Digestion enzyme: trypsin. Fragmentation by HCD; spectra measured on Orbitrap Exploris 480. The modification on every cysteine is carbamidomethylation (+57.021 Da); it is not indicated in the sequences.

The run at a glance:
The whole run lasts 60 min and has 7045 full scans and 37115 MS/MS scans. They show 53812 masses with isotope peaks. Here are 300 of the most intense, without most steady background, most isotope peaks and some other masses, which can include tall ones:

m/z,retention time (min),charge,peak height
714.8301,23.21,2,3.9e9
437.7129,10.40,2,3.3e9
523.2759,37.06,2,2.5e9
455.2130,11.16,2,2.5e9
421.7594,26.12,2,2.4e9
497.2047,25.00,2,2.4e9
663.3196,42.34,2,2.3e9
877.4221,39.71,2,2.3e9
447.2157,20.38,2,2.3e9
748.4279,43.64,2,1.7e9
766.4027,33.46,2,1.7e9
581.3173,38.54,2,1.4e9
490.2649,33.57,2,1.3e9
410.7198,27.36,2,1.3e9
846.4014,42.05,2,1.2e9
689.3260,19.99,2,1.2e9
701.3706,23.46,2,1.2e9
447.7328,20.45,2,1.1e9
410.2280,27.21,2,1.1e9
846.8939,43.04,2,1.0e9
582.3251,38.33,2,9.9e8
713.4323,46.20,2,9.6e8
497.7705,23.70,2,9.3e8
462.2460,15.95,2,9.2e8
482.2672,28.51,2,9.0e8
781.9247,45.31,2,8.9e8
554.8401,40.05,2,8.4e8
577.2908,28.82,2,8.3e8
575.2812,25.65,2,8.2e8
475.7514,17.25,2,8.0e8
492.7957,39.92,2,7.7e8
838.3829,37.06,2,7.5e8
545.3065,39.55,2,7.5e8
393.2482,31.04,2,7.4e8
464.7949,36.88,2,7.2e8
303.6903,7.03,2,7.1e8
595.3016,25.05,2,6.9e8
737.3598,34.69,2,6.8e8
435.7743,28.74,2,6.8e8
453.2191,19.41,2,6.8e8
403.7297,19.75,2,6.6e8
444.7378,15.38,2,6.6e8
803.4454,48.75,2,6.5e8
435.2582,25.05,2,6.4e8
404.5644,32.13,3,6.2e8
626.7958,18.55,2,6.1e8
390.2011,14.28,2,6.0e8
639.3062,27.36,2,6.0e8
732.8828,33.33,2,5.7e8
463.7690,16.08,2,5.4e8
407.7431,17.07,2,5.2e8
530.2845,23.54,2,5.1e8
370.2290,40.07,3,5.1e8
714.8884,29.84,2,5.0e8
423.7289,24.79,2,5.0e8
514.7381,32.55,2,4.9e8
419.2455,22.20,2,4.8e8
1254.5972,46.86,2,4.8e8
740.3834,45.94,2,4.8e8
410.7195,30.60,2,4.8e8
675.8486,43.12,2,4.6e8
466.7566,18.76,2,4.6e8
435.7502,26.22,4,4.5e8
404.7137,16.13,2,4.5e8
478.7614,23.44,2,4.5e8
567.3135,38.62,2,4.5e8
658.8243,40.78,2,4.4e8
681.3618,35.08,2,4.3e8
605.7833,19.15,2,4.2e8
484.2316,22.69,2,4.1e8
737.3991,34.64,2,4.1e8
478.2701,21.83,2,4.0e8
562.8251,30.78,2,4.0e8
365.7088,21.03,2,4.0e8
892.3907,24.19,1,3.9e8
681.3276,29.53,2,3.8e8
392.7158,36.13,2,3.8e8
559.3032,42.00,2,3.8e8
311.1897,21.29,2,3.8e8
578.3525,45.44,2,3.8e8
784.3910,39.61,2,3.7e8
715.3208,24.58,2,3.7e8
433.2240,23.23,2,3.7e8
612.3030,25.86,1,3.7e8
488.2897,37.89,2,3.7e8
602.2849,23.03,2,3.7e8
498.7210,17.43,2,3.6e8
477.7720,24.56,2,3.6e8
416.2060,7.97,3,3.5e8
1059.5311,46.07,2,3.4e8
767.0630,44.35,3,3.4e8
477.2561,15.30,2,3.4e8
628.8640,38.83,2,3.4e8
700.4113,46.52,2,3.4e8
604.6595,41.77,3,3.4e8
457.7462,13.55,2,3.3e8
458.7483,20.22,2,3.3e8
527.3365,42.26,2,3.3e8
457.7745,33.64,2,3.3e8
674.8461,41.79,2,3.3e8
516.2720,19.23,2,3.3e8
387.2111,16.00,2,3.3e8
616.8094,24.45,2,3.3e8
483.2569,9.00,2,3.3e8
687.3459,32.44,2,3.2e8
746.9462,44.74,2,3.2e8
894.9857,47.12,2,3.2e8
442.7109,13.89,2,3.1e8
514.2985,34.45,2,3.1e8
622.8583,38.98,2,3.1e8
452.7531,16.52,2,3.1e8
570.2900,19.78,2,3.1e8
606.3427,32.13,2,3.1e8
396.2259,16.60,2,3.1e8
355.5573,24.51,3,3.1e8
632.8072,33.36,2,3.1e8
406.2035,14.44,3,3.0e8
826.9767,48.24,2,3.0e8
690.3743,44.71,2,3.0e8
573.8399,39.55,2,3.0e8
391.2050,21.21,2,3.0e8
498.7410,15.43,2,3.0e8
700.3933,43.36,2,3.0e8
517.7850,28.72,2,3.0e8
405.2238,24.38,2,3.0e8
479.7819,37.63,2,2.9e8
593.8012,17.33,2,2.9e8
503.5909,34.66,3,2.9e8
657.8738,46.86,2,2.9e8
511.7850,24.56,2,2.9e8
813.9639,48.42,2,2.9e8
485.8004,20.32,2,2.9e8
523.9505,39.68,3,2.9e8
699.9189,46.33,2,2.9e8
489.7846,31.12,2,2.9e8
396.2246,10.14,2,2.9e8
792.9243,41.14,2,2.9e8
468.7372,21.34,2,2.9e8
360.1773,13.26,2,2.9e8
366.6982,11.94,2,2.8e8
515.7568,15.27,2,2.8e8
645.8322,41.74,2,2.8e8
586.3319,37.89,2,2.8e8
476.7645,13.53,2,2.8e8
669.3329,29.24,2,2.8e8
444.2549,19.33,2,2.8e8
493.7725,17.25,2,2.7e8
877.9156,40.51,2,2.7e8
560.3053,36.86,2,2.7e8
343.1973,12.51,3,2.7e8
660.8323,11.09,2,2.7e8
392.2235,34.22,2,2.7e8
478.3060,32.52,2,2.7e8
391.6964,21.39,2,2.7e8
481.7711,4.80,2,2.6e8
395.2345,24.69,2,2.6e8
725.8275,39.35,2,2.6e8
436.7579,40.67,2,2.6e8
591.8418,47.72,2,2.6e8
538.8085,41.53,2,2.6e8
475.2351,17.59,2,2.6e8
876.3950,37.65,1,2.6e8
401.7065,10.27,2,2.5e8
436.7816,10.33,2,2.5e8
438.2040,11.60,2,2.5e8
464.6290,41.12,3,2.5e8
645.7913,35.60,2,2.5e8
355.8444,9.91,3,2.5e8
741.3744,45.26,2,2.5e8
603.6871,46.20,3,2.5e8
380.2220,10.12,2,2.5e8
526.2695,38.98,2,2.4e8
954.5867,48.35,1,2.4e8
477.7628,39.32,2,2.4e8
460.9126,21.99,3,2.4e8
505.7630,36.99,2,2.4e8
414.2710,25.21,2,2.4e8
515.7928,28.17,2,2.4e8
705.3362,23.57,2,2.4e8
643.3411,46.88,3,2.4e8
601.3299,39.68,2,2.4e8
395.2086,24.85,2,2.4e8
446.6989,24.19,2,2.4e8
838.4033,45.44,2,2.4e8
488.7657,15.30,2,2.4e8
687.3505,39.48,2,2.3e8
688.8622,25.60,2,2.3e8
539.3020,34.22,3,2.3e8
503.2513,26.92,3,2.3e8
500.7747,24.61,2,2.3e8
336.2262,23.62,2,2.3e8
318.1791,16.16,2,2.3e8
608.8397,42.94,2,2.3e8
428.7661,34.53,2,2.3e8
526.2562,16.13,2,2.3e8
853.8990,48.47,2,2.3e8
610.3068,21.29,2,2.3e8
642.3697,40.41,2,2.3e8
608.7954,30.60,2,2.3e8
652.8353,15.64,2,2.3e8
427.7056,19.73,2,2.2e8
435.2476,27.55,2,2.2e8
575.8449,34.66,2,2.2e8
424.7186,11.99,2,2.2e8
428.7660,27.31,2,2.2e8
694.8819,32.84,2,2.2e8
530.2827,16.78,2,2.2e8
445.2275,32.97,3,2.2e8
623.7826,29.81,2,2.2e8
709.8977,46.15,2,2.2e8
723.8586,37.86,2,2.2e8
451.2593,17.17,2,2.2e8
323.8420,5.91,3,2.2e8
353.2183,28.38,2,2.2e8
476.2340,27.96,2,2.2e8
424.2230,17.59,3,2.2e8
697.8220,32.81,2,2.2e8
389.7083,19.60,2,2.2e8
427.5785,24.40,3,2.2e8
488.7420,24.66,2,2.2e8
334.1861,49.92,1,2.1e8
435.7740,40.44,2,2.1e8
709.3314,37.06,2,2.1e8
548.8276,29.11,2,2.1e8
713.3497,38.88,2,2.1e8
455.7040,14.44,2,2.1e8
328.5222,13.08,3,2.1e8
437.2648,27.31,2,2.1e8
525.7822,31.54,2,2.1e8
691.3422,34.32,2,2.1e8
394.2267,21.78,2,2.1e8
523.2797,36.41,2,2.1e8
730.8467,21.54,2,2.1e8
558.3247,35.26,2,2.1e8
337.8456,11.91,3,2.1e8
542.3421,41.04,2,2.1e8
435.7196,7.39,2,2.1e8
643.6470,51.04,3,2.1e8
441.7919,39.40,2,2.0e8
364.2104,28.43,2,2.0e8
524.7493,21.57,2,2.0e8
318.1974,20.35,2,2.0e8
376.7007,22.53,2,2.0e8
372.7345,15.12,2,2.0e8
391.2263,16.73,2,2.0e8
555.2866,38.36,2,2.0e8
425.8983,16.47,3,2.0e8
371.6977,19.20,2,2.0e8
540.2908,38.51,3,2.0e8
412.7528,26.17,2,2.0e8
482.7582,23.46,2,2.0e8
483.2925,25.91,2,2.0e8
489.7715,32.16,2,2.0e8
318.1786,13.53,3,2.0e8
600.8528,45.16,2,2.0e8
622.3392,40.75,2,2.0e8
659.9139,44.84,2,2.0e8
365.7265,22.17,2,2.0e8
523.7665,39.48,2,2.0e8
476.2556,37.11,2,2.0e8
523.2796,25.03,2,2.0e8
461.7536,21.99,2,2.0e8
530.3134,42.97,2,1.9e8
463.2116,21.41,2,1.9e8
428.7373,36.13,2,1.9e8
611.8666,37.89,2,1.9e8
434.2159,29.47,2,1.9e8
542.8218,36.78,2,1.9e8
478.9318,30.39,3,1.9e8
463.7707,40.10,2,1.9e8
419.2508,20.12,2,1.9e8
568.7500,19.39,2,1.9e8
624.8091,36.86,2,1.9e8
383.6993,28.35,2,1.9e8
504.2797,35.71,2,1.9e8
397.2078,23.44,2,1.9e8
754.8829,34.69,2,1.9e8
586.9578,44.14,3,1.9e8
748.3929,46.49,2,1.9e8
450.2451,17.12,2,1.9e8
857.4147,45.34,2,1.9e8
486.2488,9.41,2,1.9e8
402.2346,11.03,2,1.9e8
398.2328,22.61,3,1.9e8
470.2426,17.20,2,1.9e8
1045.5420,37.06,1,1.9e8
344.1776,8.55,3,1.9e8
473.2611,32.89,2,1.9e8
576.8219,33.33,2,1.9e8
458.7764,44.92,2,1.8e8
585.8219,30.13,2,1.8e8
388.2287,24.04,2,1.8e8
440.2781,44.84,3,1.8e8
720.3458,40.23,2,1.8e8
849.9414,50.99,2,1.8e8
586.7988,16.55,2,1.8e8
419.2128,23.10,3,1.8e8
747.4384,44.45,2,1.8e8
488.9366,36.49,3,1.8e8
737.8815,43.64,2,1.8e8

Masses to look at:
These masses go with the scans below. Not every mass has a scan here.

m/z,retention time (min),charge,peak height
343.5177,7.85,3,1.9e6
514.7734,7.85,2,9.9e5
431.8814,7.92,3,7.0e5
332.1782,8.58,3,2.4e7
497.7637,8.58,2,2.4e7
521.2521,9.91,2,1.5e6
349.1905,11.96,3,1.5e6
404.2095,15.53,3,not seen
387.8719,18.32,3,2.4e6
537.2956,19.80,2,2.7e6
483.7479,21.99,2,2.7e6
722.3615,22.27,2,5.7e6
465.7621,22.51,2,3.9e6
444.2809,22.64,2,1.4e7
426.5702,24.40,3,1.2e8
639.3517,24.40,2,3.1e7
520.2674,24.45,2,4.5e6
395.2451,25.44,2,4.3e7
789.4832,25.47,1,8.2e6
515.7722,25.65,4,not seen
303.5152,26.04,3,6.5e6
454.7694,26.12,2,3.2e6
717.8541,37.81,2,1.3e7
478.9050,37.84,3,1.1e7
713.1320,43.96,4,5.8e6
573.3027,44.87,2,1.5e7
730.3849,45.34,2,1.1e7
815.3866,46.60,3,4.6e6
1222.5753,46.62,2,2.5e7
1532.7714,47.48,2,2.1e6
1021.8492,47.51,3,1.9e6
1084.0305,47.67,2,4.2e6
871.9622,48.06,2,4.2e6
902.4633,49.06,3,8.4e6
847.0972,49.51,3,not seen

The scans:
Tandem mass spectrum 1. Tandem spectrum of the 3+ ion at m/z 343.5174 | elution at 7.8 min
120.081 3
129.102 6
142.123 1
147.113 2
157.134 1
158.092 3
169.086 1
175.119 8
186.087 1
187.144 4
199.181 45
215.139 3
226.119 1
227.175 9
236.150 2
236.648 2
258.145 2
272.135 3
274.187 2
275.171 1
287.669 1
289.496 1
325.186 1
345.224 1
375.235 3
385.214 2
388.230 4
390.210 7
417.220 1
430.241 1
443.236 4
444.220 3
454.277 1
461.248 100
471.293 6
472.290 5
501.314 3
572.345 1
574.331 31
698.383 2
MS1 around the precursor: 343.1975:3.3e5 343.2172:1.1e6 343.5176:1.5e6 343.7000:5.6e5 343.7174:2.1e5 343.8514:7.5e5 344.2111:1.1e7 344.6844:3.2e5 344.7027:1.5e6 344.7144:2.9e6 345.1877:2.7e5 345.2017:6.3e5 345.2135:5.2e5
Proposed sequence: SDKPEPTVR
Est. probability: 0.90
Annotated peaks: y1 at 175.119; y4 at 472.290; y1-17 at 158.092; y3 at 375.235; y4(2+) at 236.648; y2 at 274.187; y6 at 698.383; y4-18 at 454.277

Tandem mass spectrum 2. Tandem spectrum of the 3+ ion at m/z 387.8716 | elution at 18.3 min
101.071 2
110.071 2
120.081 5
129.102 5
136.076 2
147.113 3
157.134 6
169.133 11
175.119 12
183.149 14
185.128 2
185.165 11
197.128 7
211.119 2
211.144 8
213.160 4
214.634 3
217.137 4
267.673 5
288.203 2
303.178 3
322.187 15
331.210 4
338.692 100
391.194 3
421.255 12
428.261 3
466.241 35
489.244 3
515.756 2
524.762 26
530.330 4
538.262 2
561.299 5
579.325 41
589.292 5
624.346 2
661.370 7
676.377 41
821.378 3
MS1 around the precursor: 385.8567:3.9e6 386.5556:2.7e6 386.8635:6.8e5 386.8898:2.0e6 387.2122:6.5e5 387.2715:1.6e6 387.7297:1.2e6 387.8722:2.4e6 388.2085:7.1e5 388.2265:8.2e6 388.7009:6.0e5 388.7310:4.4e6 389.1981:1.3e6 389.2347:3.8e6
Proposed sequence: IARPGEFSER
Est. probability: 0.99
Annotated peaks: y9(2+) at 524.762; y1 at 175.119; b4-17 at 421.255; a2 at 157.134; immonium F at 120.081; y7 at 821.378; y8(2+) at 489.244; y3 at 391.194; b6 at 624.346; b2 at 185.128; y9-18(2+) at 515.756; y4 at 538.262

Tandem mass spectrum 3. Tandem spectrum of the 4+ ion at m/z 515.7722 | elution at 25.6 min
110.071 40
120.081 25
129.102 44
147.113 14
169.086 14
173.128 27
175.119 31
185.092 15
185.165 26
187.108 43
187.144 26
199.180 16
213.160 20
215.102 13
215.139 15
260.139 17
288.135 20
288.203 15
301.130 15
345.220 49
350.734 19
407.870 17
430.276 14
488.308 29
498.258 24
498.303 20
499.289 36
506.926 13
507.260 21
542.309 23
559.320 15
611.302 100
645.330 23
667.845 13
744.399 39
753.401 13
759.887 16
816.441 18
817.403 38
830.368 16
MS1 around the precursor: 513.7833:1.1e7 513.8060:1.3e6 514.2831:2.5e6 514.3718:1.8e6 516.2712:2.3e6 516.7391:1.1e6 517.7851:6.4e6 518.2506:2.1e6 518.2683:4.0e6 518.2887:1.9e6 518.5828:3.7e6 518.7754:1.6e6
Proposed sequence: KLYHPSLPENQGHEIAAR
Est. probability: 0.90
Annotated peaks: y11(2+) at 611.302; immonium H at 110.071; y1 at 175.119; y9(2+) at 498.258; b4 at 542.309; b11-18(2+) at 645.330; y14(3+)+i at 507.260; y11(3+) at 407.870; y14(2+) at 759.887; y5 at 559.320; y4 at 430.276; y7 at 753.401; y12(2+) at 667.845; y14(3+) at 506.926

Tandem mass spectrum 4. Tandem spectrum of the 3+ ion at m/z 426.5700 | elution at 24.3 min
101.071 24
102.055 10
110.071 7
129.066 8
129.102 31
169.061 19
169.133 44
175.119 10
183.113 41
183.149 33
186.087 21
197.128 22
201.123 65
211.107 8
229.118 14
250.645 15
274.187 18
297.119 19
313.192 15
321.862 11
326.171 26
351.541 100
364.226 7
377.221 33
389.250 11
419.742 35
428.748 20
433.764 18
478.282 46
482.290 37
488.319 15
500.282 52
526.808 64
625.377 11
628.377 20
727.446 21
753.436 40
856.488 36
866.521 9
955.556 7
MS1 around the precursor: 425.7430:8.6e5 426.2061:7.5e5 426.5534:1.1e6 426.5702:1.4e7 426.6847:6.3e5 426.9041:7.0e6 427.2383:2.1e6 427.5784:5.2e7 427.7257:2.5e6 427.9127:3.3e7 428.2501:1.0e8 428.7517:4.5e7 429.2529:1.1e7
Proposed sequence: EGQPIGAHVTLR
Est. probability: 0.99
Annotated peaks: y7 at 753.436; y9(2+) at 482.290; y7(2+) at 377.221; immonium Q at 101.071; b3-18 at 297.119; b2-18 at 169.061; y8(2+) at 433.764; y5(2+) at 313.192; y4 at 488.319; y5 at 625.377; y9(3+) at 321.862; y3 at 389.250; a1 at 102.055; y1 at 175.119; y8 at 866.521; immonium H at 110.071

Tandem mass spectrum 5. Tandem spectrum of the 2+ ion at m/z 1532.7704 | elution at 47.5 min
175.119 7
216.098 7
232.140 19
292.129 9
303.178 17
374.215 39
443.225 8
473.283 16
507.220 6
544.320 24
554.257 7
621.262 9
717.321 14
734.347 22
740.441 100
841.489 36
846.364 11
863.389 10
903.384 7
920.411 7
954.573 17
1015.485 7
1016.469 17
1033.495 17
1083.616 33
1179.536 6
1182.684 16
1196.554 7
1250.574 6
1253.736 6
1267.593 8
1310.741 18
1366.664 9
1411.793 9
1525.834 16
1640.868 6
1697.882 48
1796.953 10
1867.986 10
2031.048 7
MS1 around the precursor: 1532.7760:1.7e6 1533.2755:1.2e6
Proposed sequence: YQNTNIEGIYAVGDNTGAVELTPVAVAAGR picked at isotope +1
Est. probability: 0.99
Annotated peaks: y8 at 740.441; y18 at 1697.882; y4 at 374.215; y9 at 841.489; y11 at 1083.616; y6 at 544.320; b6 at 734.347; y2 at 232.140; y14 at 1310.741; y10 at 954.573; y3 at 303.178; b9-17 at 1016.469; b9 at 1033.495; y12 at 1182.684; y16 at 1525.834; y5 at 473.283; b6-17 at 717.321; b7-17 at 846.364; y19 at 1796.953; y20 at 1867.986; b7 at 863.389; b12 at 1366.664; b2 at 292.129; y15 at 1411.793; b5 at 621.262; b11 at 1267.593; internal NTNI at 443.225; b10 at 1196.554; b9-18 at 1015.485; b8 at 920.411; y1 at 175.119; y21 at 2031.048; internal NT at 216.098; b8-17 at 903.384; b10-17 at 1179.536; b4 at 507.220; b11-17 at 1250.574; y17 at 1640.868

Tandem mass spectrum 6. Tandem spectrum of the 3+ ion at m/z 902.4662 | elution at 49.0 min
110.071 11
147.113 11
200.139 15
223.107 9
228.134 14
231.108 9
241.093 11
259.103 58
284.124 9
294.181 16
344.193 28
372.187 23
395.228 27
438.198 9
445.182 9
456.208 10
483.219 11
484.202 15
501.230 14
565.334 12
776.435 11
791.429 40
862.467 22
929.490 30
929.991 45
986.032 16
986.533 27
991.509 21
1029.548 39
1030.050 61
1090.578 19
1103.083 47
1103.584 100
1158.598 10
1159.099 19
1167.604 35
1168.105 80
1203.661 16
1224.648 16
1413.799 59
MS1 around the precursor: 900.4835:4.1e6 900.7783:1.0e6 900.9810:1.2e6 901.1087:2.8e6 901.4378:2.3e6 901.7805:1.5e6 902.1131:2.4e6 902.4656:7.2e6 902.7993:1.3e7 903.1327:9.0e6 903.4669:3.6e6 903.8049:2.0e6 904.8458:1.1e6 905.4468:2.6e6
Proposed sequence: GSNLEFSLGYSHPILVEAPEGITFK
Est. probability: 0.99
Annotated peaks: y20(2+)+i at 1103.584; y21(2+)+i at 1168.105; y19(2+)+i at 1030.050; y13 at 1413.799; b3 at 259.103; y20(2+) at 1103.083; y17(2+)+i at 929.991; y7 at 791.429; y19(2+) at 1029.548; y21(2+) at 1167.604; y17(2+) at 929.490; a4 at 344.193; y3 at 395.228; y18(2+)+i at 986.533; b4 at 372.187; y8 at 862.467; y9 at 991.509; y10 at 1090.578; y21-17(2+) at 1159.099; y11 at 1203.661; y2 at 294.181; y18(2+) at 986.032; b5-17 at 484.202; internal NL-28 at 200.139; b5 at 501.230; internal NL at 228.134; y5 at 565.334; immonium H at 110.071; b5-18 at 483.219; b3-18 at 241.093; y1 at 147.113; y21-18(2+) at 1158.598; internal GYSH at 445.182; internal PEG at 284.124; a3 at 231.108

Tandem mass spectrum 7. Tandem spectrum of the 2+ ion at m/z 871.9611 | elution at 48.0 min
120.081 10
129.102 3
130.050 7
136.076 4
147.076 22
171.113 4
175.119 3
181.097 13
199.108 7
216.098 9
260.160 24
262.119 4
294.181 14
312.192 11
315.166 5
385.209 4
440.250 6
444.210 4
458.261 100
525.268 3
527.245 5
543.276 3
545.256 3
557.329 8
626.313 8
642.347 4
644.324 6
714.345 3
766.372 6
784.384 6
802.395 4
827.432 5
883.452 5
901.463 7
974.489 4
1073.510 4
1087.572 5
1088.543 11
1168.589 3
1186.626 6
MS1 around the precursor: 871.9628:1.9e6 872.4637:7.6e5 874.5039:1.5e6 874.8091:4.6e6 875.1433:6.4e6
Proposed sequence: TNVETVSAVGDLVPTLQ
Est. probability: 0.99
Annotated peaks: y4 at 458.261; y2 at 260.160; y1 at 147.076; internal PTL-18 at 294.181; internal PT-18 at 181.097; internal PTL at 312.192; b2 at 216.098; b6-18 at 626.313; y5 at 557.329; b9 at 901.463; y1-17 at 130.050; internal PT at 199.108; y4-18 at 440.250; b8-18 at 784.384; b6 at 644.324; b3 at 315.166; b5-18 at 527.245; b9-18 at 883.452; b11 at 1073.510; internal AV at 171.113; b4 at 444.210; b8 at 802.395; internal VGDL at 385.209; b12-18 at 1168.589; b5 at 545.256

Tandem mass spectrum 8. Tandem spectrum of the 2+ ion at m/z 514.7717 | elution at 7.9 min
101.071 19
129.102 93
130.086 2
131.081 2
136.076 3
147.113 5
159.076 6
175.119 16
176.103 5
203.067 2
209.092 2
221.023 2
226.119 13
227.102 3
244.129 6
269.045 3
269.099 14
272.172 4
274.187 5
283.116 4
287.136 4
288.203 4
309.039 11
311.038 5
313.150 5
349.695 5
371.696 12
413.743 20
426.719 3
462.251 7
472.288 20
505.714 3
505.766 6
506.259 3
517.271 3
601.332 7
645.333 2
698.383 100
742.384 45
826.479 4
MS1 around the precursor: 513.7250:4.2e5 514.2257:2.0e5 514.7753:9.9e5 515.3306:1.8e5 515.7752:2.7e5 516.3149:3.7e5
Same neutral mass as scan 1, at another charge and at about the same time. Shared peaks include that scan's y1, y2, y4 and y6.
Proposed sequence: SDKPEPTVR
Est. probability: 0.99
Annotated peaks: y6 at 698.383; y7(2+) at 413.743; y4 at 472.288; y1 at 175.119; y8-18(2+) at 462.251; y5 at 601.332; internal DK at 244.129; precursor-18(2+) at 505.766; y6(2+) at 349.695; y2 at 274.187; b3-18 at 313.150; y7 at 826.479; internal PE at 227.102; precursor-17(2+) at 506.259; b2 at 203.067; internal PE-18 at 209.092

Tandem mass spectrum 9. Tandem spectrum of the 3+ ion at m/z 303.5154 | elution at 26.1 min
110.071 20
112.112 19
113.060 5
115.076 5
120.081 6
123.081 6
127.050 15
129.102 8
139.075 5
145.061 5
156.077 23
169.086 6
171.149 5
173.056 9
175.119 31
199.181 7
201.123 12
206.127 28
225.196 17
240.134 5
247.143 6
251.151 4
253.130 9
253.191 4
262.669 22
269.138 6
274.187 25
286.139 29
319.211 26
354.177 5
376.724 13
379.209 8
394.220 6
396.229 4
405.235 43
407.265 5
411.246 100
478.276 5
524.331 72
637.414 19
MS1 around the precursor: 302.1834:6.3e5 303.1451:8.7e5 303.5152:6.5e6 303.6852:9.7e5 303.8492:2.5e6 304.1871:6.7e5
Proposed sequence: VGDLLHVR
Est. probability: 0.99
Annotated peaks: y3 at 411.246; y4 at 524.331; y7(2+) at 405.235; y1 at 175.119; internal GDL at 286.139; y3(2+) at 206.127; y5(2+) at 319.211; y2 at 274.187; y4(2+) at 262.669; immonium H at 110.071; y5 at 637.414; y6(2+) at 376.724; internal GD at 173.056; a2 at 129.102; y3-17 at 394.220; internal GD-28 at 145.061; y7-18(2+) at 396.229; internal LH at 251.151

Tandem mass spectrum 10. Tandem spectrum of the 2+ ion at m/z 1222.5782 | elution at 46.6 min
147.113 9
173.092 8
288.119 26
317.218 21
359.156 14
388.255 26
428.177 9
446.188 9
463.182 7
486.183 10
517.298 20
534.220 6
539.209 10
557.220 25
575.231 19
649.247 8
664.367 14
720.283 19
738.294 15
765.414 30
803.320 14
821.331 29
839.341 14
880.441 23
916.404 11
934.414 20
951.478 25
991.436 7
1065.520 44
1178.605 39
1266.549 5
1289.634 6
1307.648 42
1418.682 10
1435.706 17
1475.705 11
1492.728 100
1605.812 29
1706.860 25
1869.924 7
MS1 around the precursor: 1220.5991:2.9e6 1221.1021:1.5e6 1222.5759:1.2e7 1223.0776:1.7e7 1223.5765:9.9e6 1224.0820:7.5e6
Proposed sequence: TADASEYTLGQELNADTFEAGLK
Est. probability: 0.99
Annotated peaks: y14 at 1492.728; y10 at 1065.520; y12 at 1307.648; y11 at 1178.605; y7 at 765.414; y15 at 1605.812; b8-18 at 821.331; y4 at 388.255; b3 at 288.119; b6-18 at 557.220; y16 at 1706.860; y9 at 951.478; y8 at 880.441; y3 at 317.218; b9-18 at 934.414; y5 at 517.298; b7-18 at 720.283; b6 at 575.231; y13 at 1435.706; b7 at 738.294; b8 at 839.341; y6 at 664.367; b4 at 359.156; y14-17 at 1475.705; y13-17 at 1418.682; b5 at 446.188; y1 at 147.113; b5-18 at 428.177; b2 at 173.092; b10-18 at 991.436; y17 at 1869.924; y12-18 at 1289.634; b12 at 1266.549

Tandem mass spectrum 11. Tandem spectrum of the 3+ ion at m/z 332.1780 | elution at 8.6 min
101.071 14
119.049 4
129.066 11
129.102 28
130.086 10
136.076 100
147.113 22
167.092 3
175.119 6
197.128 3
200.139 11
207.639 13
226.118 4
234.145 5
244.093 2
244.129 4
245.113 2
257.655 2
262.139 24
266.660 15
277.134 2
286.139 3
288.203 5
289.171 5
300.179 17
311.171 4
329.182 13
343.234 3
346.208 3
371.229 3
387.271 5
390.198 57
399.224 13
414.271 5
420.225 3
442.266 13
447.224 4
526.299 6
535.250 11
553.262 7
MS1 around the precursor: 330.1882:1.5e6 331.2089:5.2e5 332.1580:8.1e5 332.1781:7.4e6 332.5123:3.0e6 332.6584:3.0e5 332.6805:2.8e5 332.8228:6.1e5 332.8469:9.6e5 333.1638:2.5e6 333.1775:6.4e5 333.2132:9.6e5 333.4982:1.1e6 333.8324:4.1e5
Proposed sequence: AKEIYGADK
Est. probability: 0.99
Annotated peaks: immonium Y at 136.076; y4 at 390.198; y1-18 at 129.102; y2 at 262.139; y1 at 147.113; internal GA-28 at 101.071; b4 at 442.266; b3 at 329.182; internal GA at 129.066; b2 at 200.139; y5-18 at 535.250; y1-17 at 130.086; y5 at 553.262; a4 at 414.271; b3-18 at 311.171; y2-18 at 244.129; y3(2+) at 167.092; internal KEI at 371.229; y2-17 at 245.113; internal GAD at 244.093; y5(2+) at 277.134

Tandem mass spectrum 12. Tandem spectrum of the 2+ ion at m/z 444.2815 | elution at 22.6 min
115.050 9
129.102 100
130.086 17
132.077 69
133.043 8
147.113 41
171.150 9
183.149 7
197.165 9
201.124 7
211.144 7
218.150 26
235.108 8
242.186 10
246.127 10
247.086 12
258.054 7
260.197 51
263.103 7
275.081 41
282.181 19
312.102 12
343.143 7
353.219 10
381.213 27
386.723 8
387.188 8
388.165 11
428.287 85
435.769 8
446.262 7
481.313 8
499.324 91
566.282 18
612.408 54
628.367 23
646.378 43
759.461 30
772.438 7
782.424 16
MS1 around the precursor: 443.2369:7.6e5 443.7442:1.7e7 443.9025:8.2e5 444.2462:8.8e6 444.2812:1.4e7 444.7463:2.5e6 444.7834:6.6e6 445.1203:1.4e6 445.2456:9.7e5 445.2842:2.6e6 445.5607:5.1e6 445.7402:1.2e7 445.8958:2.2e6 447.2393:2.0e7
Proposed sequence: KLTVADLK
Est. probability: 0.99
Annotated peaks: y1-18 at 129.102; y2 at 260.197; y6 at 646.378; y1 at 147.113; y7 at 759.461; b6 at 628.367; y1-17 at 130.086; b2 at 242.186; precursor-17(2+) at 435.769; internal TVAD at 387.188; y4 at 446.262

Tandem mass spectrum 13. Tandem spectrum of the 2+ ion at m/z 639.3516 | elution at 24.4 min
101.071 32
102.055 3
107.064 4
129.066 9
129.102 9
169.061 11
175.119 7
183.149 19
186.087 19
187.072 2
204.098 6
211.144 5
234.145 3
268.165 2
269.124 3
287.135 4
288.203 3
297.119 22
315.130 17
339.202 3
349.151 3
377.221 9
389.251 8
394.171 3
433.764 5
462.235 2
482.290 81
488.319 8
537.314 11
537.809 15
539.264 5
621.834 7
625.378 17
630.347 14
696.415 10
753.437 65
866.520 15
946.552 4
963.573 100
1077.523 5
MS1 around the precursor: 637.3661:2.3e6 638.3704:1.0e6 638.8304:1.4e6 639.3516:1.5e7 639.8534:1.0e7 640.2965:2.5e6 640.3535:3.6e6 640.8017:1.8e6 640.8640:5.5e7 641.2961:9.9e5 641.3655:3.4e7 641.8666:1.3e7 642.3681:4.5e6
The same neutral mass as scan 4, at another charge and at about the same time. The peaks in common include that scan's y3, y4, y5, y7, y7(2+), y8, y8(2+) and y9(2+).
Proposed sequence: EGQPIGAHVTLR
Est. probability: 0.99
Annotated peaks: y9 at 963.573; y9(2+) at 482.290; y7 at 753.437; immonium Q at 101.071; b3-18 at 297.119; internal GQ at 186.087; internal PI-28 at 183.149; y5 at 625.378; b3 at 315.130; y10-17(2+) at 537.809; y8 at 866.520; precursor-18(2+) at 630.347; y10-18(2+) at 537.314; b2-18 at 169.061; y6 at 696.415; internal GA at 129.066; y7(2+) at 377.221; y3 at 389.251; y4 at 488.319; y1 at 175.119; internal PI at 211.144; y8(2+) at 433.764; y9-17 at 946.552; a3 at 287.135; b4-18 at 394.171; internal QPI at 339.202; y2 at 288.203; a1 at 102.055; internal PIG at 268.165; b2 at 187.072

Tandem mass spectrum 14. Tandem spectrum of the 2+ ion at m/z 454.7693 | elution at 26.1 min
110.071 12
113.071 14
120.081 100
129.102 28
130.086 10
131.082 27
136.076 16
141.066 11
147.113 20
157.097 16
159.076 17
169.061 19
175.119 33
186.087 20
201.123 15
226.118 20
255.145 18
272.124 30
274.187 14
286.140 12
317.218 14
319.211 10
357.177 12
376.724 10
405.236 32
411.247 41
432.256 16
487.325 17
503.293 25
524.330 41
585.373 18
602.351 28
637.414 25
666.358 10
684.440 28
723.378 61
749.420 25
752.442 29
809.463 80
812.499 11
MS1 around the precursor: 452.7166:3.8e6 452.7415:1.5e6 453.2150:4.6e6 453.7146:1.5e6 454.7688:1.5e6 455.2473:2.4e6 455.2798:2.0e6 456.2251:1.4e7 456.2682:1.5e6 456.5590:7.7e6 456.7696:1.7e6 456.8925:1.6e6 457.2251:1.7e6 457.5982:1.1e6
The same neutral mass as scan 9, at another charge and at about the same time. Shared peaks include scan 9's y1, y2, y3, y4, y5, y5(2+), y6(2+) and y7(2+).
Proposed sequence: VGDLLHVR
Est. probability: 0.99
Annotated peaks: y7 at 809.463; y4 at 524.330; y3 at 411.247; y1 at 175.119; y7(2+) at 405.236; b3 at 272.124; y6 at 752.442; a2 at 129.102; y5 at 637.414; b2 at 157.097; y2 at 274.187; immonium H at 110.071; internal GDL at 286.140; y6(2+) at 376.724; y5(2+) at 319.211

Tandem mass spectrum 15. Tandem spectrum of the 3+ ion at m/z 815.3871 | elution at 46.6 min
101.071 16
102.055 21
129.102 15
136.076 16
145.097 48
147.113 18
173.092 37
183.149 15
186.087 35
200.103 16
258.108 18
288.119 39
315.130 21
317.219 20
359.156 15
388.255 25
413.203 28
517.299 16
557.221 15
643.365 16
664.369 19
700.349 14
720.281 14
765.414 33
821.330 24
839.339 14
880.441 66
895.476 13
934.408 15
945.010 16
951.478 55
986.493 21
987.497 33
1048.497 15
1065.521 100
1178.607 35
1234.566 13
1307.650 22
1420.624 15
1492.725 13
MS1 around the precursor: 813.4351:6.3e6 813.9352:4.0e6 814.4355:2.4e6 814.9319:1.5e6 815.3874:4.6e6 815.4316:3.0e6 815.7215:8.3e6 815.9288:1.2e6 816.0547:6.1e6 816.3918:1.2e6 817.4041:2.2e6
The same neutral mass as scan 10, in a different charge state and at about the same time. The peaks in common include scan 10's y6, y7, y8, y9, y10, y11, y12 and y14.
Proposed sequence: TADASEYTLGQELNADTFEAGLK
Est. probability: 0.99
Annotated peaks: y10 at 1065.521; y8 at 880.441; y9 at 951.478; a2 at 145.097; b3 at 288.119; b2 at 173.092; y11 at 1178.607; internal GQ at 186.087; y7 at 765.414; y4 at 388.255; b8-18 at 821.330; y12 at 1307.650; immonium E at 102.055; internal GQE at 315.130; y3 at 317.219; y6 at 664.369; y1 at 147.113; internal QE at 258.108; y5 at 517.299; immonium Y at 136.076; immonium Q at 101.071; b4 at 359.156; b6-18 at 557.221; y10-17 at 1048.497; y1-18 at 129.102; b9-18 at 934.408; b8 at 839.339; b7-18 at 720.281; y14 at 1492.725

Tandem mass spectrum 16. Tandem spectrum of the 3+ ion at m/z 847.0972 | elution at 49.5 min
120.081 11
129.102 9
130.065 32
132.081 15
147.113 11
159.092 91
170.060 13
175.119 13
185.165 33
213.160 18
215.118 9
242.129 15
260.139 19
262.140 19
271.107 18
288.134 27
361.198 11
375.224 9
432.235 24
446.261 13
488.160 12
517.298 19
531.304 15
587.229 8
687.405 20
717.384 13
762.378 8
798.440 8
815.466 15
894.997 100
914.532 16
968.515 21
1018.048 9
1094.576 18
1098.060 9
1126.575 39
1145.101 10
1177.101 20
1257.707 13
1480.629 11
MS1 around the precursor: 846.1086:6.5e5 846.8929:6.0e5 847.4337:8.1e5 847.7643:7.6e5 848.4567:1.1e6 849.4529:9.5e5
Proposed sequence: WTGCVM(ox)PPSHLTEIVQGIAAIDK
Est. probability: 0.99
Annotated peaks: y17(2+) at 894.997; immonium W at 159.092; y21(2+) at 1126.575; internal IV-28 at 185.165; b2 at 288.134; y18(2+) at 968.515; y7 at 687.405; y22(2+) at 1177.101; a2 at 260.139; y2 at 262.140; y5 at 517.298; y21-64(2+) at 1094.576; internal IV at 213.160; y9 at 914.532; y8 at 815.466; y12 at 1257.707; y4 at 446.261; y1 at 147.113; y22-64(2+) at 1145.101; y19(2+) at 1018.048; y3 at 375.224; y1-18 at 129.102; y20(2+) at 1098.060; y4-17(2+) at 215.118; y8-17 at 798.440

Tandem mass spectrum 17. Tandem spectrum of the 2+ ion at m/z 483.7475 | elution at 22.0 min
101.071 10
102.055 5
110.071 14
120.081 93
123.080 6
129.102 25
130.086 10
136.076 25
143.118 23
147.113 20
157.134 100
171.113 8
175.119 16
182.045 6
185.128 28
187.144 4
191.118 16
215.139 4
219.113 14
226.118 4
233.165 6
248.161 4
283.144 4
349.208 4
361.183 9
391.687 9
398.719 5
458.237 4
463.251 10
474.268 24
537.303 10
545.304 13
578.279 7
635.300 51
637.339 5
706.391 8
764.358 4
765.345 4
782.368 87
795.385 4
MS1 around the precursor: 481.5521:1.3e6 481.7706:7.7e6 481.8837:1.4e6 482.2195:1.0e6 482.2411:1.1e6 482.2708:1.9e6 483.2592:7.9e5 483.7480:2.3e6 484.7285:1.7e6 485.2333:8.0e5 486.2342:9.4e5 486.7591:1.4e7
Proposed sequence: ALFGDNTTK
Est. probability: 0.99
Annotated peaks: a2 at 157.134; immonium F at 120.081; y7 at 782.368; y6 at 635.300; b2 at 185.128; y1-18 at 129.102; y1 at 147.113; y1-17 at 130.086; y4 at 463.251; y7(2+) at 391.687; y5 at 578.279; y7-17 at 765.345; y2 at 248.161; y7-18 at 764.358; y3 at 349.208

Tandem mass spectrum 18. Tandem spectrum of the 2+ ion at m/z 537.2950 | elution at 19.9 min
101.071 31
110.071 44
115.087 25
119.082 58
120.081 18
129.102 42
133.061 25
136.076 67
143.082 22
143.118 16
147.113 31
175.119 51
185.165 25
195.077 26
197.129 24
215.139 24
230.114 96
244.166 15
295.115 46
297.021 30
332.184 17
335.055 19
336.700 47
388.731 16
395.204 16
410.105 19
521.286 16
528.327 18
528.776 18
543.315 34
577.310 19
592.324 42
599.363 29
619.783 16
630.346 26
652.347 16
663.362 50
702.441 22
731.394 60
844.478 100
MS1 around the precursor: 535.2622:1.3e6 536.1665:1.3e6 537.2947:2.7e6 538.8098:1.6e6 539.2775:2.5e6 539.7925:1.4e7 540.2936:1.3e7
Proposed sequence: TQLTSPVAEK
Est. probability: 0.99
Annotated peaks: y8 at 844.478; b2 at 230.114; y7 at 731.394; y1-18 at 129.102; y5 at 543.315; y1 at 147.113; immonium Q at 101.071; y6 at 630.346

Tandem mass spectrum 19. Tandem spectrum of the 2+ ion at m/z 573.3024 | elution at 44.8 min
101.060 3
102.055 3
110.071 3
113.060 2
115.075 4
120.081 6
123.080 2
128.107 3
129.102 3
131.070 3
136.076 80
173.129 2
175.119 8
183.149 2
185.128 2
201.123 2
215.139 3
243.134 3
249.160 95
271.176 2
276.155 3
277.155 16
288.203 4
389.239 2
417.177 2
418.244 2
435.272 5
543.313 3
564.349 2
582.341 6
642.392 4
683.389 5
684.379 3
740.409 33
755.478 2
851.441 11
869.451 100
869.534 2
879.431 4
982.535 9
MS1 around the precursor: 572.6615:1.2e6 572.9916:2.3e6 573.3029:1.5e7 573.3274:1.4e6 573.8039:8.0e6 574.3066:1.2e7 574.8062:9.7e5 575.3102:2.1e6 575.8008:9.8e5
Proposed sequence: YIEGTFFLR
Est. probability: 0.99
Annotated peaks: y7 at 869.451; a2 at 249.160; immonium Y at 136.076; y6 at 740.409; b2 at 277.155; y7-18 at 851.441; y8 at 982.535; y1 at 175.119; immonium F at 120.081; y4 at 582.341; y3 at 435.272; y5 at 683.389; y2 at 288.203; internal IE at 243.134; internal IE-28 at 215.139; immonium E at 102.055; y2-17 at 271.176; y3-17 at 418.244

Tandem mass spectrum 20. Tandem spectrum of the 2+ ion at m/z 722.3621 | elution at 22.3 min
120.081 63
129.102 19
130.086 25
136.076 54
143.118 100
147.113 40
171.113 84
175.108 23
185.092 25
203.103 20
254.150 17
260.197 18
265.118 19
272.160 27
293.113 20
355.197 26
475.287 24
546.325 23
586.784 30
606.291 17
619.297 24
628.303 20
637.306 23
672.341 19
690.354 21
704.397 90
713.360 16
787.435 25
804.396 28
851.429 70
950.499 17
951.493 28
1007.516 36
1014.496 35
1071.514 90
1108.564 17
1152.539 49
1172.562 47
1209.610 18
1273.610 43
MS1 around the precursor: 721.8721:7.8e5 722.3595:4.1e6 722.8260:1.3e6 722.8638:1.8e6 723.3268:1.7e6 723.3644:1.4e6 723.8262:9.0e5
Proposed sequence: AVTTGYM(ox)GTASQIK
Est. probability: 0.99
Annotated peaks: a2 at 143.118; y10 at 1071.514; y7 at 704.397; b2 at 171.113; y8 at 851.429; immonium Y at 136.076; y11 at 1172.562; y12 at 1273.610; y1 at 147.113; y10-64 at 1007.516; y9 at 1014.496; y11(2+) at 586.784; b3 at 272.160; b4-18 at 355.197; internal TT-18 at 185.092; y1-17 at 130.086; y8-64 at 787.435; y4 at 475.287; y12(2+) at 637.306; internal TT-28 at 175.108; y5 at 546.325; internal TT at 203.103; y12-18(2+) at 628.303; y1-18 at 129.102; y12-64 at 1209.610; y2 at 260.197; b3-18 at 254.150; y11-64 at 1108.564; y9-64 at 950.499; precursor-18(2+) at 713.360

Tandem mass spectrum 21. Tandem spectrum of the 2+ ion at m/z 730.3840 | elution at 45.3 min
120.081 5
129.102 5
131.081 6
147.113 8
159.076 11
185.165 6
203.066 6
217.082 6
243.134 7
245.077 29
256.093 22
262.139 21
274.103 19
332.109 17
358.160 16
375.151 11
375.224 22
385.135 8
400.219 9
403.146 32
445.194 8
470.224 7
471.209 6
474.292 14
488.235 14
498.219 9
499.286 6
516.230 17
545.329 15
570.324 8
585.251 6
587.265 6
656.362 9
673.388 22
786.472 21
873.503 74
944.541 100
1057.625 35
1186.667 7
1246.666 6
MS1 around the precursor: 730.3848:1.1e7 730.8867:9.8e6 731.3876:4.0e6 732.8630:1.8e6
Proposed sequence: ASDELASIQAVIDK
Est. probability: 0.99
Annotated peaks: y9 at 944.541; y8 at 873.503; y10 at 1057.625; b4 at 403.146; internal DE at 245.077; y3 at 375.224; y6 at 673.388; b3-18 at 256.093; y7 at 786.472; y2 at 262.139; b3 at 274.103; b5 at 516.230; internal SDE at 332.109; internal DEL at 358.160; y5 at 545.329; a5 at 488.235; y4 at 474.292; a4 at 375.151; b2 at 159.076; internal ASIQ at 400.219; b5-18 at 498.219; y6-17 at 656.362; y1 at 147.113; internal SDEL at 445.194; b4-18 at 385.135; y11 at 1186.667; internal EL at 243.134; a2 at 131.081; b6 at 587.265; internal SD at 203.066; internal DE-28 at 217.082; y1-18 at 129.102

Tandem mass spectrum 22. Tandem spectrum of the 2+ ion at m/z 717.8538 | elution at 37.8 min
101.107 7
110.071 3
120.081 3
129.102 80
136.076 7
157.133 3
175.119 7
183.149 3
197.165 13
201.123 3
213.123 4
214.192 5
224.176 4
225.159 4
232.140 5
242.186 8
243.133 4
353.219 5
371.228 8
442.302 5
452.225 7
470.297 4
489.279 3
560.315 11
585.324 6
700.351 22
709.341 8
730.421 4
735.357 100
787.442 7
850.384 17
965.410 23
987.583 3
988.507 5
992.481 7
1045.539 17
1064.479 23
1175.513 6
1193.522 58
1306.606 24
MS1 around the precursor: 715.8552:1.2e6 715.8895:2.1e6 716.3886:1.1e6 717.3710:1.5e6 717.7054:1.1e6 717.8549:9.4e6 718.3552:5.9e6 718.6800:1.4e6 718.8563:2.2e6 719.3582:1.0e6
Proposed sequence: KIEVDDPWGYGR
Est. probability: 0.99
Annotated peaks: y6 at 735.357; y10 at 1193.522; y11 at 1306.606; y8 at 965.410; y9 at 1064.479; b6 at 700.351; y7 at 850.384; b2 at 242.186; precursor-17(2+) at 709.341; b3 at 371.228; y1 at 175.119; immonium Y at 136.076; y4 at 452.225; a1 at 101.107; y10-18 at 1175.513; b5 at 585.324; b3-18 at 353.219; y2 at 232.140; a4 at 442.302; a2 at 214.192; b4 at 470.297; internal IE at 243.133; b2-18 at 224.176; b2-17 at 225.159

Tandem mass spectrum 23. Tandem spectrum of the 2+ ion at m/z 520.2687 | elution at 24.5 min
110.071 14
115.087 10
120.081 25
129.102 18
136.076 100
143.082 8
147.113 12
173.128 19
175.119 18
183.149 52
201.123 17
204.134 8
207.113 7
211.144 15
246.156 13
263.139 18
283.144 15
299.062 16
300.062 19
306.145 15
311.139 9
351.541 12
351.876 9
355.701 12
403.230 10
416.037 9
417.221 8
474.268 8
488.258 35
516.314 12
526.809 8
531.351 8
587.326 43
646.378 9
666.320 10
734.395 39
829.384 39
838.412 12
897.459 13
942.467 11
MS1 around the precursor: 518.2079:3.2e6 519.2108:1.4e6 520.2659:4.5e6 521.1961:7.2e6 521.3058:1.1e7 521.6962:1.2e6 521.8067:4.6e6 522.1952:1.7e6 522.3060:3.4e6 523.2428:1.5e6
Proposed sequence: AAYFVANGAR
Est. probability: 0.99
Annotated peaks: immonium Y at 136.076; y6 at 587.326; y7 at 734.395; y5 at 488.258; immonium F at 120.081; y1 at 175.119; b3 at 306.145; internal YF-28 at 283.144; y2 at 246.156; y8 at 897.459; a2 at 115.087; internal YF at 311.139; y4 at 417.221; b2 at 143.082

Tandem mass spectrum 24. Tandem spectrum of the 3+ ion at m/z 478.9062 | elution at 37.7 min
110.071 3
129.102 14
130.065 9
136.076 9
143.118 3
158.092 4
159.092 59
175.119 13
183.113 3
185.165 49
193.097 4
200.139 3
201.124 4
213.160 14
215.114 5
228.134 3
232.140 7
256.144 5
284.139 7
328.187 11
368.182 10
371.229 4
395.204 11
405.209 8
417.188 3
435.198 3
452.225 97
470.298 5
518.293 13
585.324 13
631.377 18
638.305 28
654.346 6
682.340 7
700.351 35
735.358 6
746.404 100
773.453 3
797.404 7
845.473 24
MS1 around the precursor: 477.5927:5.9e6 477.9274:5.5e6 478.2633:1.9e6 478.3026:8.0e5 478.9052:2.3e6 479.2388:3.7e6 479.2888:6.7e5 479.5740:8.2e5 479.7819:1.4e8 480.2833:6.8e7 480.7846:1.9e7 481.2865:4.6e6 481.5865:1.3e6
Same neutral mass as scan 22, in a different charge state and at about the same time. Shared peaks include that scan's b3, b4, b5, b6, y1, y2, y4 and y6.
Proposed sequence: KIEVDDPWGYGR
Est. probability: 0.99
Annotated peaks: y4 at 452.225; immonium W at 159.092; b6 at 700.351; y5 at 638.305; b5 at 585.324; y1 at 175.119; y3 at 395.204; y6(2+) at 368.182; immonium Y at 136.076; b7 at 797.404; b6-18 at 682.340; internal PW at 284.139; y2 at 232.140; y6 at 735.358; y2-17 at 215.114; internal PW-28 at 256.144; b4 at 470.298; y1-17 at 158.092; b3 at 371.229; y4-17 at 435.198

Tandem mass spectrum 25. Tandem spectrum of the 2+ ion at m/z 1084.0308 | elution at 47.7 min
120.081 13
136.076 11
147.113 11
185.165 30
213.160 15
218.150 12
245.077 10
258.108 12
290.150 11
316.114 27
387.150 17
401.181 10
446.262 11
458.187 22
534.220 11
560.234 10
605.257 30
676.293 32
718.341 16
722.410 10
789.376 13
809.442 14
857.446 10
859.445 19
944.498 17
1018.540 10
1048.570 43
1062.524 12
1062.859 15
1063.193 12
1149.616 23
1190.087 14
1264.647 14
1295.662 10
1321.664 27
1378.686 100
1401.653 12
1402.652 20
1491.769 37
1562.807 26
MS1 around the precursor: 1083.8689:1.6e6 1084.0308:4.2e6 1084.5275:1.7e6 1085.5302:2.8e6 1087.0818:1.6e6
Proposed sequence: AADEAFALGGDTPAASYLDIAK
Est. probability: 0.99
Annotated peaks: y14 at 1378.686; y10 at 1048.570; y15 at 1491.769; b7 at 676.293; b6 at 605.257; internal ADE at 316.114; y13 at 1321.664; y16 at 1562.807; y11 at 1149.616; b5 at 458.187; b4 at 387.150; y7 at 809.442; y12 at 1264.647; b8 at 789.376; immonium F at 120.081; y2 at 218.150; b3 at 258.108; y4 at 446.262; y1 at 147.113; internal AFA at 290.150; immonium Y at 136.076; y6 at 722.410; internal DE at 245.077

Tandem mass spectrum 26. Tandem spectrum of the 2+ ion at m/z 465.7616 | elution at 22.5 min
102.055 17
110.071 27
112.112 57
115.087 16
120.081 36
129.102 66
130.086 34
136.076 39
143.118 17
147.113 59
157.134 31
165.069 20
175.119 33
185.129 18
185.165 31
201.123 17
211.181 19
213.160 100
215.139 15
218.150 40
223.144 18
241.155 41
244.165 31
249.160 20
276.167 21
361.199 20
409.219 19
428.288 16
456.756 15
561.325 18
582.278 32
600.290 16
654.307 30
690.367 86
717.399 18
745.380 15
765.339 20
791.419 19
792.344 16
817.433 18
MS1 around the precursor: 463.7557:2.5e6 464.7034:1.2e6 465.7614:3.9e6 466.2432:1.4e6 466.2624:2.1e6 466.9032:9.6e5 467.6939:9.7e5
Proposed sequence: (+26)-ITEETLAK
Est. probability: 0.80
Annotated peaks: a2 at 213.160; y6 at 690.367; y1-18 at 129.102; y1 at 147.113; a1 at 112.112; b2 at 241.155; y2 at 218.150; y1-17 at 130.086; b5-18 at 582.278; internal LA-28 at 157.134; y7 at 791.419; b2-18 at 223.144; y5 at 561.325; internal LA at 185.129; immonium E at 102.055; y2-17 at 201.123; b5 at 600.290; precursor-18(2+) at 456.756; internal TL at 215.139

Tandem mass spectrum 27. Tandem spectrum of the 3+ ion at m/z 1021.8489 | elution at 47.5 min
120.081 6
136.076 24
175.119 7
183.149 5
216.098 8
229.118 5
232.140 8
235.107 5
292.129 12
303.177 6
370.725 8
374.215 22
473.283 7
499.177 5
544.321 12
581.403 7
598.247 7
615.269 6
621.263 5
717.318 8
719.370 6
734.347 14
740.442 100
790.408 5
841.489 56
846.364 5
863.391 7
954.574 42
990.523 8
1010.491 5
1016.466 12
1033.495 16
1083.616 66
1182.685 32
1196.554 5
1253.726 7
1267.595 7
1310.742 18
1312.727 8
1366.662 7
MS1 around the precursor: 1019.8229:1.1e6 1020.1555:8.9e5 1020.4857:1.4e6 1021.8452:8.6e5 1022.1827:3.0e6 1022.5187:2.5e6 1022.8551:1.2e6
Proposed sequence: YQNTNIEGIYAVGDNTGAVELTPVAVAAGR
Est. probability: 0.99
Annotated peaks: y8 at 740.442; y11 at 1083.616; y9 at 841.489; y10 at 954.574; y12 at 1182.685; immonium Y at 136.076; y4 at 374.215; y14 at 1310.742; b9 at 1033.495; b6 at 734.347; b2 at 292.129; y6 at 544.321; b9-17 at 1016.466; b6-17 at 717.318; y8(2+) at 370.725; y2 at 232.140; internal NT at 216.098; b7 at 863.391; y13 at 1253.726; b12 at 1366.662; b11 at 1267.595; y1 at 175.119; y5 at 473.283; y3 at 303.177; b10 at 1196.554; internal YA at 235.107; internal VE at 229.118; b7-17 at 846.364; b5 at 621.263

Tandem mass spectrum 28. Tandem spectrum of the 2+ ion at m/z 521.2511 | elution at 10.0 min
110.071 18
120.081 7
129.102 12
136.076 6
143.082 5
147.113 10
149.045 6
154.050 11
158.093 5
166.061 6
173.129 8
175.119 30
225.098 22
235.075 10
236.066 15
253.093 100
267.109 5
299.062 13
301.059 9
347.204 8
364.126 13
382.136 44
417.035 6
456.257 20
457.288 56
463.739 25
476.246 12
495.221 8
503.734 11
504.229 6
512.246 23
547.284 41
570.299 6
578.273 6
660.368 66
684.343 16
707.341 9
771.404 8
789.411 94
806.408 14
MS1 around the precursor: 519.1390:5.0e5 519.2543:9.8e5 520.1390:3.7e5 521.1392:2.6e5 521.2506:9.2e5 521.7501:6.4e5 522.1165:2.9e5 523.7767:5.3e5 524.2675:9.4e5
Proposed sequence: DHELAETAR
Est. probability: 0.99
Annotated peaks: b2 at 253.093; y7 at 789.411; y6 at 660.368; b3 at 382.136; y5 at 547.284; y1 at 175.119; y8(2+) at 463.739; precursor-18(2+) at 512.246; a2 at 225.098; immonium H at 110.071; b3-18 at 364.126; y4 at 476.246; y7-18 at 771.404; b4 at 495.221; y3 at 347.204; internal HE at 267.109; y1-17 at 158.093

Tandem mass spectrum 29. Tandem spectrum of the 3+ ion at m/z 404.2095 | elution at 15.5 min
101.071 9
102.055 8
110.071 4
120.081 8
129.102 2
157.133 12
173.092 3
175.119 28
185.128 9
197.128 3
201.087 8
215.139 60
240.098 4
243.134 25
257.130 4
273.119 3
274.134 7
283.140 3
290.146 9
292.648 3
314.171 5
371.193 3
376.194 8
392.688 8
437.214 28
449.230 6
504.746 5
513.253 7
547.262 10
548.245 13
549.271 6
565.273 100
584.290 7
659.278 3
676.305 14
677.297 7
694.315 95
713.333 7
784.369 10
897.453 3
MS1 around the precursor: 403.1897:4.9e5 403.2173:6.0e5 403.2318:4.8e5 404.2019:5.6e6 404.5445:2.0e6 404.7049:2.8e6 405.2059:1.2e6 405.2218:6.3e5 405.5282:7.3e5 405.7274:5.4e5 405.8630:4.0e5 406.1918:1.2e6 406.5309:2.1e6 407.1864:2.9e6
Proposed sequence: IAELAEAHGSGR
Est. probability: 0.99
Annotated peaks: y1 at 175.119; a2 at 157.133; y8 at 784.369; b2 at 185.128; immonium E at 102.055; y4 at 376.194; y8(2+) at 392.688; y5 at 513.253; y6 at 584.290; y7 at 713.333; y11(2+) at 549.271; y9(2+) at 449.230; y10-18(2+) at 504.746; b3 at 314.171; immonium H at 110.071; y5(2+) at 257.130; y6(2+) at 292.648; y9 at 897.453

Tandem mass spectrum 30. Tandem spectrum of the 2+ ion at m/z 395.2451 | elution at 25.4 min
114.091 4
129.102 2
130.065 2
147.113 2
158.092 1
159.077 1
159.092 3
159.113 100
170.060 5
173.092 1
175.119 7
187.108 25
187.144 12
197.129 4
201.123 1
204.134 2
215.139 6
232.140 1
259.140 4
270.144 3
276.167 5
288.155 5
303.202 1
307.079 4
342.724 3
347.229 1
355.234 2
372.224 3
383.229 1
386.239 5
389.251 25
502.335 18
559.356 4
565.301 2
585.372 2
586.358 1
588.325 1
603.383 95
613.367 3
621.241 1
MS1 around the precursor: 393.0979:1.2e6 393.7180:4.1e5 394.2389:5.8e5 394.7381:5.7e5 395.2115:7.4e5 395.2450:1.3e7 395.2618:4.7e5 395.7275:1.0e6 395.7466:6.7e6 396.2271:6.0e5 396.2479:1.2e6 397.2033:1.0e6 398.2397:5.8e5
Proposed sequence: SVTLLTR
Est. probability: 0.95
Annotated peaks: a2 at 159.113; y5 at 603.383; y3 at 389.251; b2 at 187.108; y4 at 502.335; internal TL-28 at 187.144; y1 at 175.119; internal TL at 215.139; y2 at 276.167; precursor-18(2+) at 386.239; b3 at 288.155; y2-17 at 259.140; internal TL-18 at 197.129; b3-18 at 270.144; y6-18(2+) at 342.724; y3-17 at 372.224; y5-18 at 585.372; y5-17 at 586.358; internal VT at 201.123; b4-18 at 383.229; y1-17 at 158.092

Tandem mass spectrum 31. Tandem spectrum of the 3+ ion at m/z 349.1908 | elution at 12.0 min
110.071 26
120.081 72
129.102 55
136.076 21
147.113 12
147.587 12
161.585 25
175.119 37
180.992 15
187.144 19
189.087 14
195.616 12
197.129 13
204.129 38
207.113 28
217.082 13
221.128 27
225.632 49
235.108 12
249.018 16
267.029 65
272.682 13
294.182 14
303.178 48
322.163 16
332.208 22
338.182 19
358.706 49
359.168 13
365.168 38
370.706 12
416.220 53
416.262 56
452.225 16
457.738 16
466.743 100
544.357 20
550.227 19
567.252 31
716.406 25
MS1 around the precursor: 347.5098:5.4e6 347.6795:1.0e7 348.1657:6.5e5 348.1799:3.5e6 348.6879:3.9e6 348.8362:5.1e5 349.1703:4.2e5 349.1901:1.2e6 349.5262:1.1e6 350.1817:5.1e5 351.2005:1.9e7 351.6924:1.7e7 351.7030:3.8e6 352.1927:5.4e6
Proposed sequence: ITDGDKLAGR
Est. probability: 0.90
Annotated peaks: y9(2+) at 466.743; y4 at 416.262; y8(2+) at 416.220; y7(2+) at 358.706; y3 at 303.178; y1 at 175.119; y7 at 716.406; y5 at 544.357; a2 at 187.144; y9-18(2+) at 457.738; y5(2+) at 272.682; b2-18 at 197.129

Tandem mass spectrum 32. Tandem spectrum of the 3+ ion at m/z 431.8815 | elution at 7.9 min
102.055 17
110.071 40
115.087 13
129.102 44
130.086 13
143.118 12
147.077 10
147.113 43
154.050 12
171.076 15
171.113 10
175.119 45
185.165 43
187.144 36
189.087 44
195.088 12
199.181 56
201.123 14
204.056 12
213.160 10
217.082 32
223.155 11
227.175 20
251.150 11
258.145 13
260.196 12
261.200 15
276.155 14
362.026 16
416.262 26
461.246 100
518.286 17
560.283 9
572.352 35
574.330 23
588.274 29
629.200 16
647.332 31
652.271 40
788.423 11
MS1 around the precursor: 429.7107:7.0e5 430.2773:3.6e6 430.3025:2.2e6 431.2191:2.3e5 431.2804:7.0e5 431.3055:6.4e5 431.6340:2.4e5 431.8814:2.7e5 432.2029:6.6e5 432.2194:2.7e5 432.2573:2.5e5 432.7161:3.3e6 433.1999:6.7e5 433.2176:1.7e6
Proposed sequence: SSHGHSEGVLQR
Est. probability: 0.85
Annotated peaks: y1 at 175.119; immonium H at 110.071; y5 at 572.352; y3 at 416.262; immonium E at 102.055; y7 at 788.423; a2 at 147.077; y10(2+) at 560.283

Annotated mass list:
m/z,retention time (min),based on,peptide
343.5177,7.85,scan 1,SDKPEPTVR
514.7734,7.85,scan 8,SDKPEPTVR
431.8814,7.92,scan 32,SSHGHSEGVLQR
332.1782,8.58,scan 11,AKEIYGADK
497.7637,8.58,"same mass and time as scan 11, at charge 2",AKEIYGADK
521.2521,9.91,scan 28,DHELAETAR
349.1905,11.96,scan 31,ITDGDKLAGR
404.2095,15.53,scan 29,IAELAEAHGSGR
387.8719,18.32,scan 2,IARPGEFSER
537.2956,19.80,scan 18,TQLTSPVAEK
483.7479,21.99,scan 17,ALFGDNTTK
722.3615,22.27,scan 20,AVTTGYM(ox)GTASQIK
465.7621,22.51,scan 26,(+26)-ITEETLAK (uncertain)
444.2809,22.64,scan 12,KLTVADLK
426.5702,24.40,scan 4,EGQPIGAHVTLR
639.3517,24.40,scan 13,EGQPIGAHVTLR
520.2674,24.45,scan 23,AAYFVANGAR
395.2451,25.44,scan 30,SVTLLTR
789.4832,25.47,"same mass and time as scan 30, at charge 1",SVTLLTR
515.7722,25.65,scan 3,KLYHPSLPENQGHEIAAR
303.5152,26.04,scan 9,VGDLLHVR
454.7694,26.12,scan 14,VGDLLHVR
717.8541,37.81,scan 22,KIEVDDPWGYGR
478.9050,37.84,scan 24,KIEVDDPWGYGR
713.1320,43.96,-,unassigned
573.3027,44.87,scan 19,YIEGTFFLR
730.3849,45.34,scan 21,ASDELASIQAVIDK
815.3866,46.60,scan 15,TADASEYTLGQELNADTFEAGLK
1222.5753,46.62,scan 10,TADASEYTLGQELNADTFEAGLK
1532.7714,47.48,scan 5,YQNTNIEGIYAVGDNTGAVELTPVAVAAGR picked at isotope +1
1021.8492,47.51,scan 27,YQNTNIEGIYAVGDNTGAVELTPVAVAAGR
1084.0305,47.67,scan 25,AADEAFALGGDTPAASYLDIAK
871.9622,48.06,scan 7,TNVETVSAVGDLVPTLQ
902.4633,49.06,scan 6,GSNLEFSLGYSHPILVEAPEGITFK
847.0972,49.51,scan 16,WTGCVM(ox)PPSHLTEIVQGIAAIDK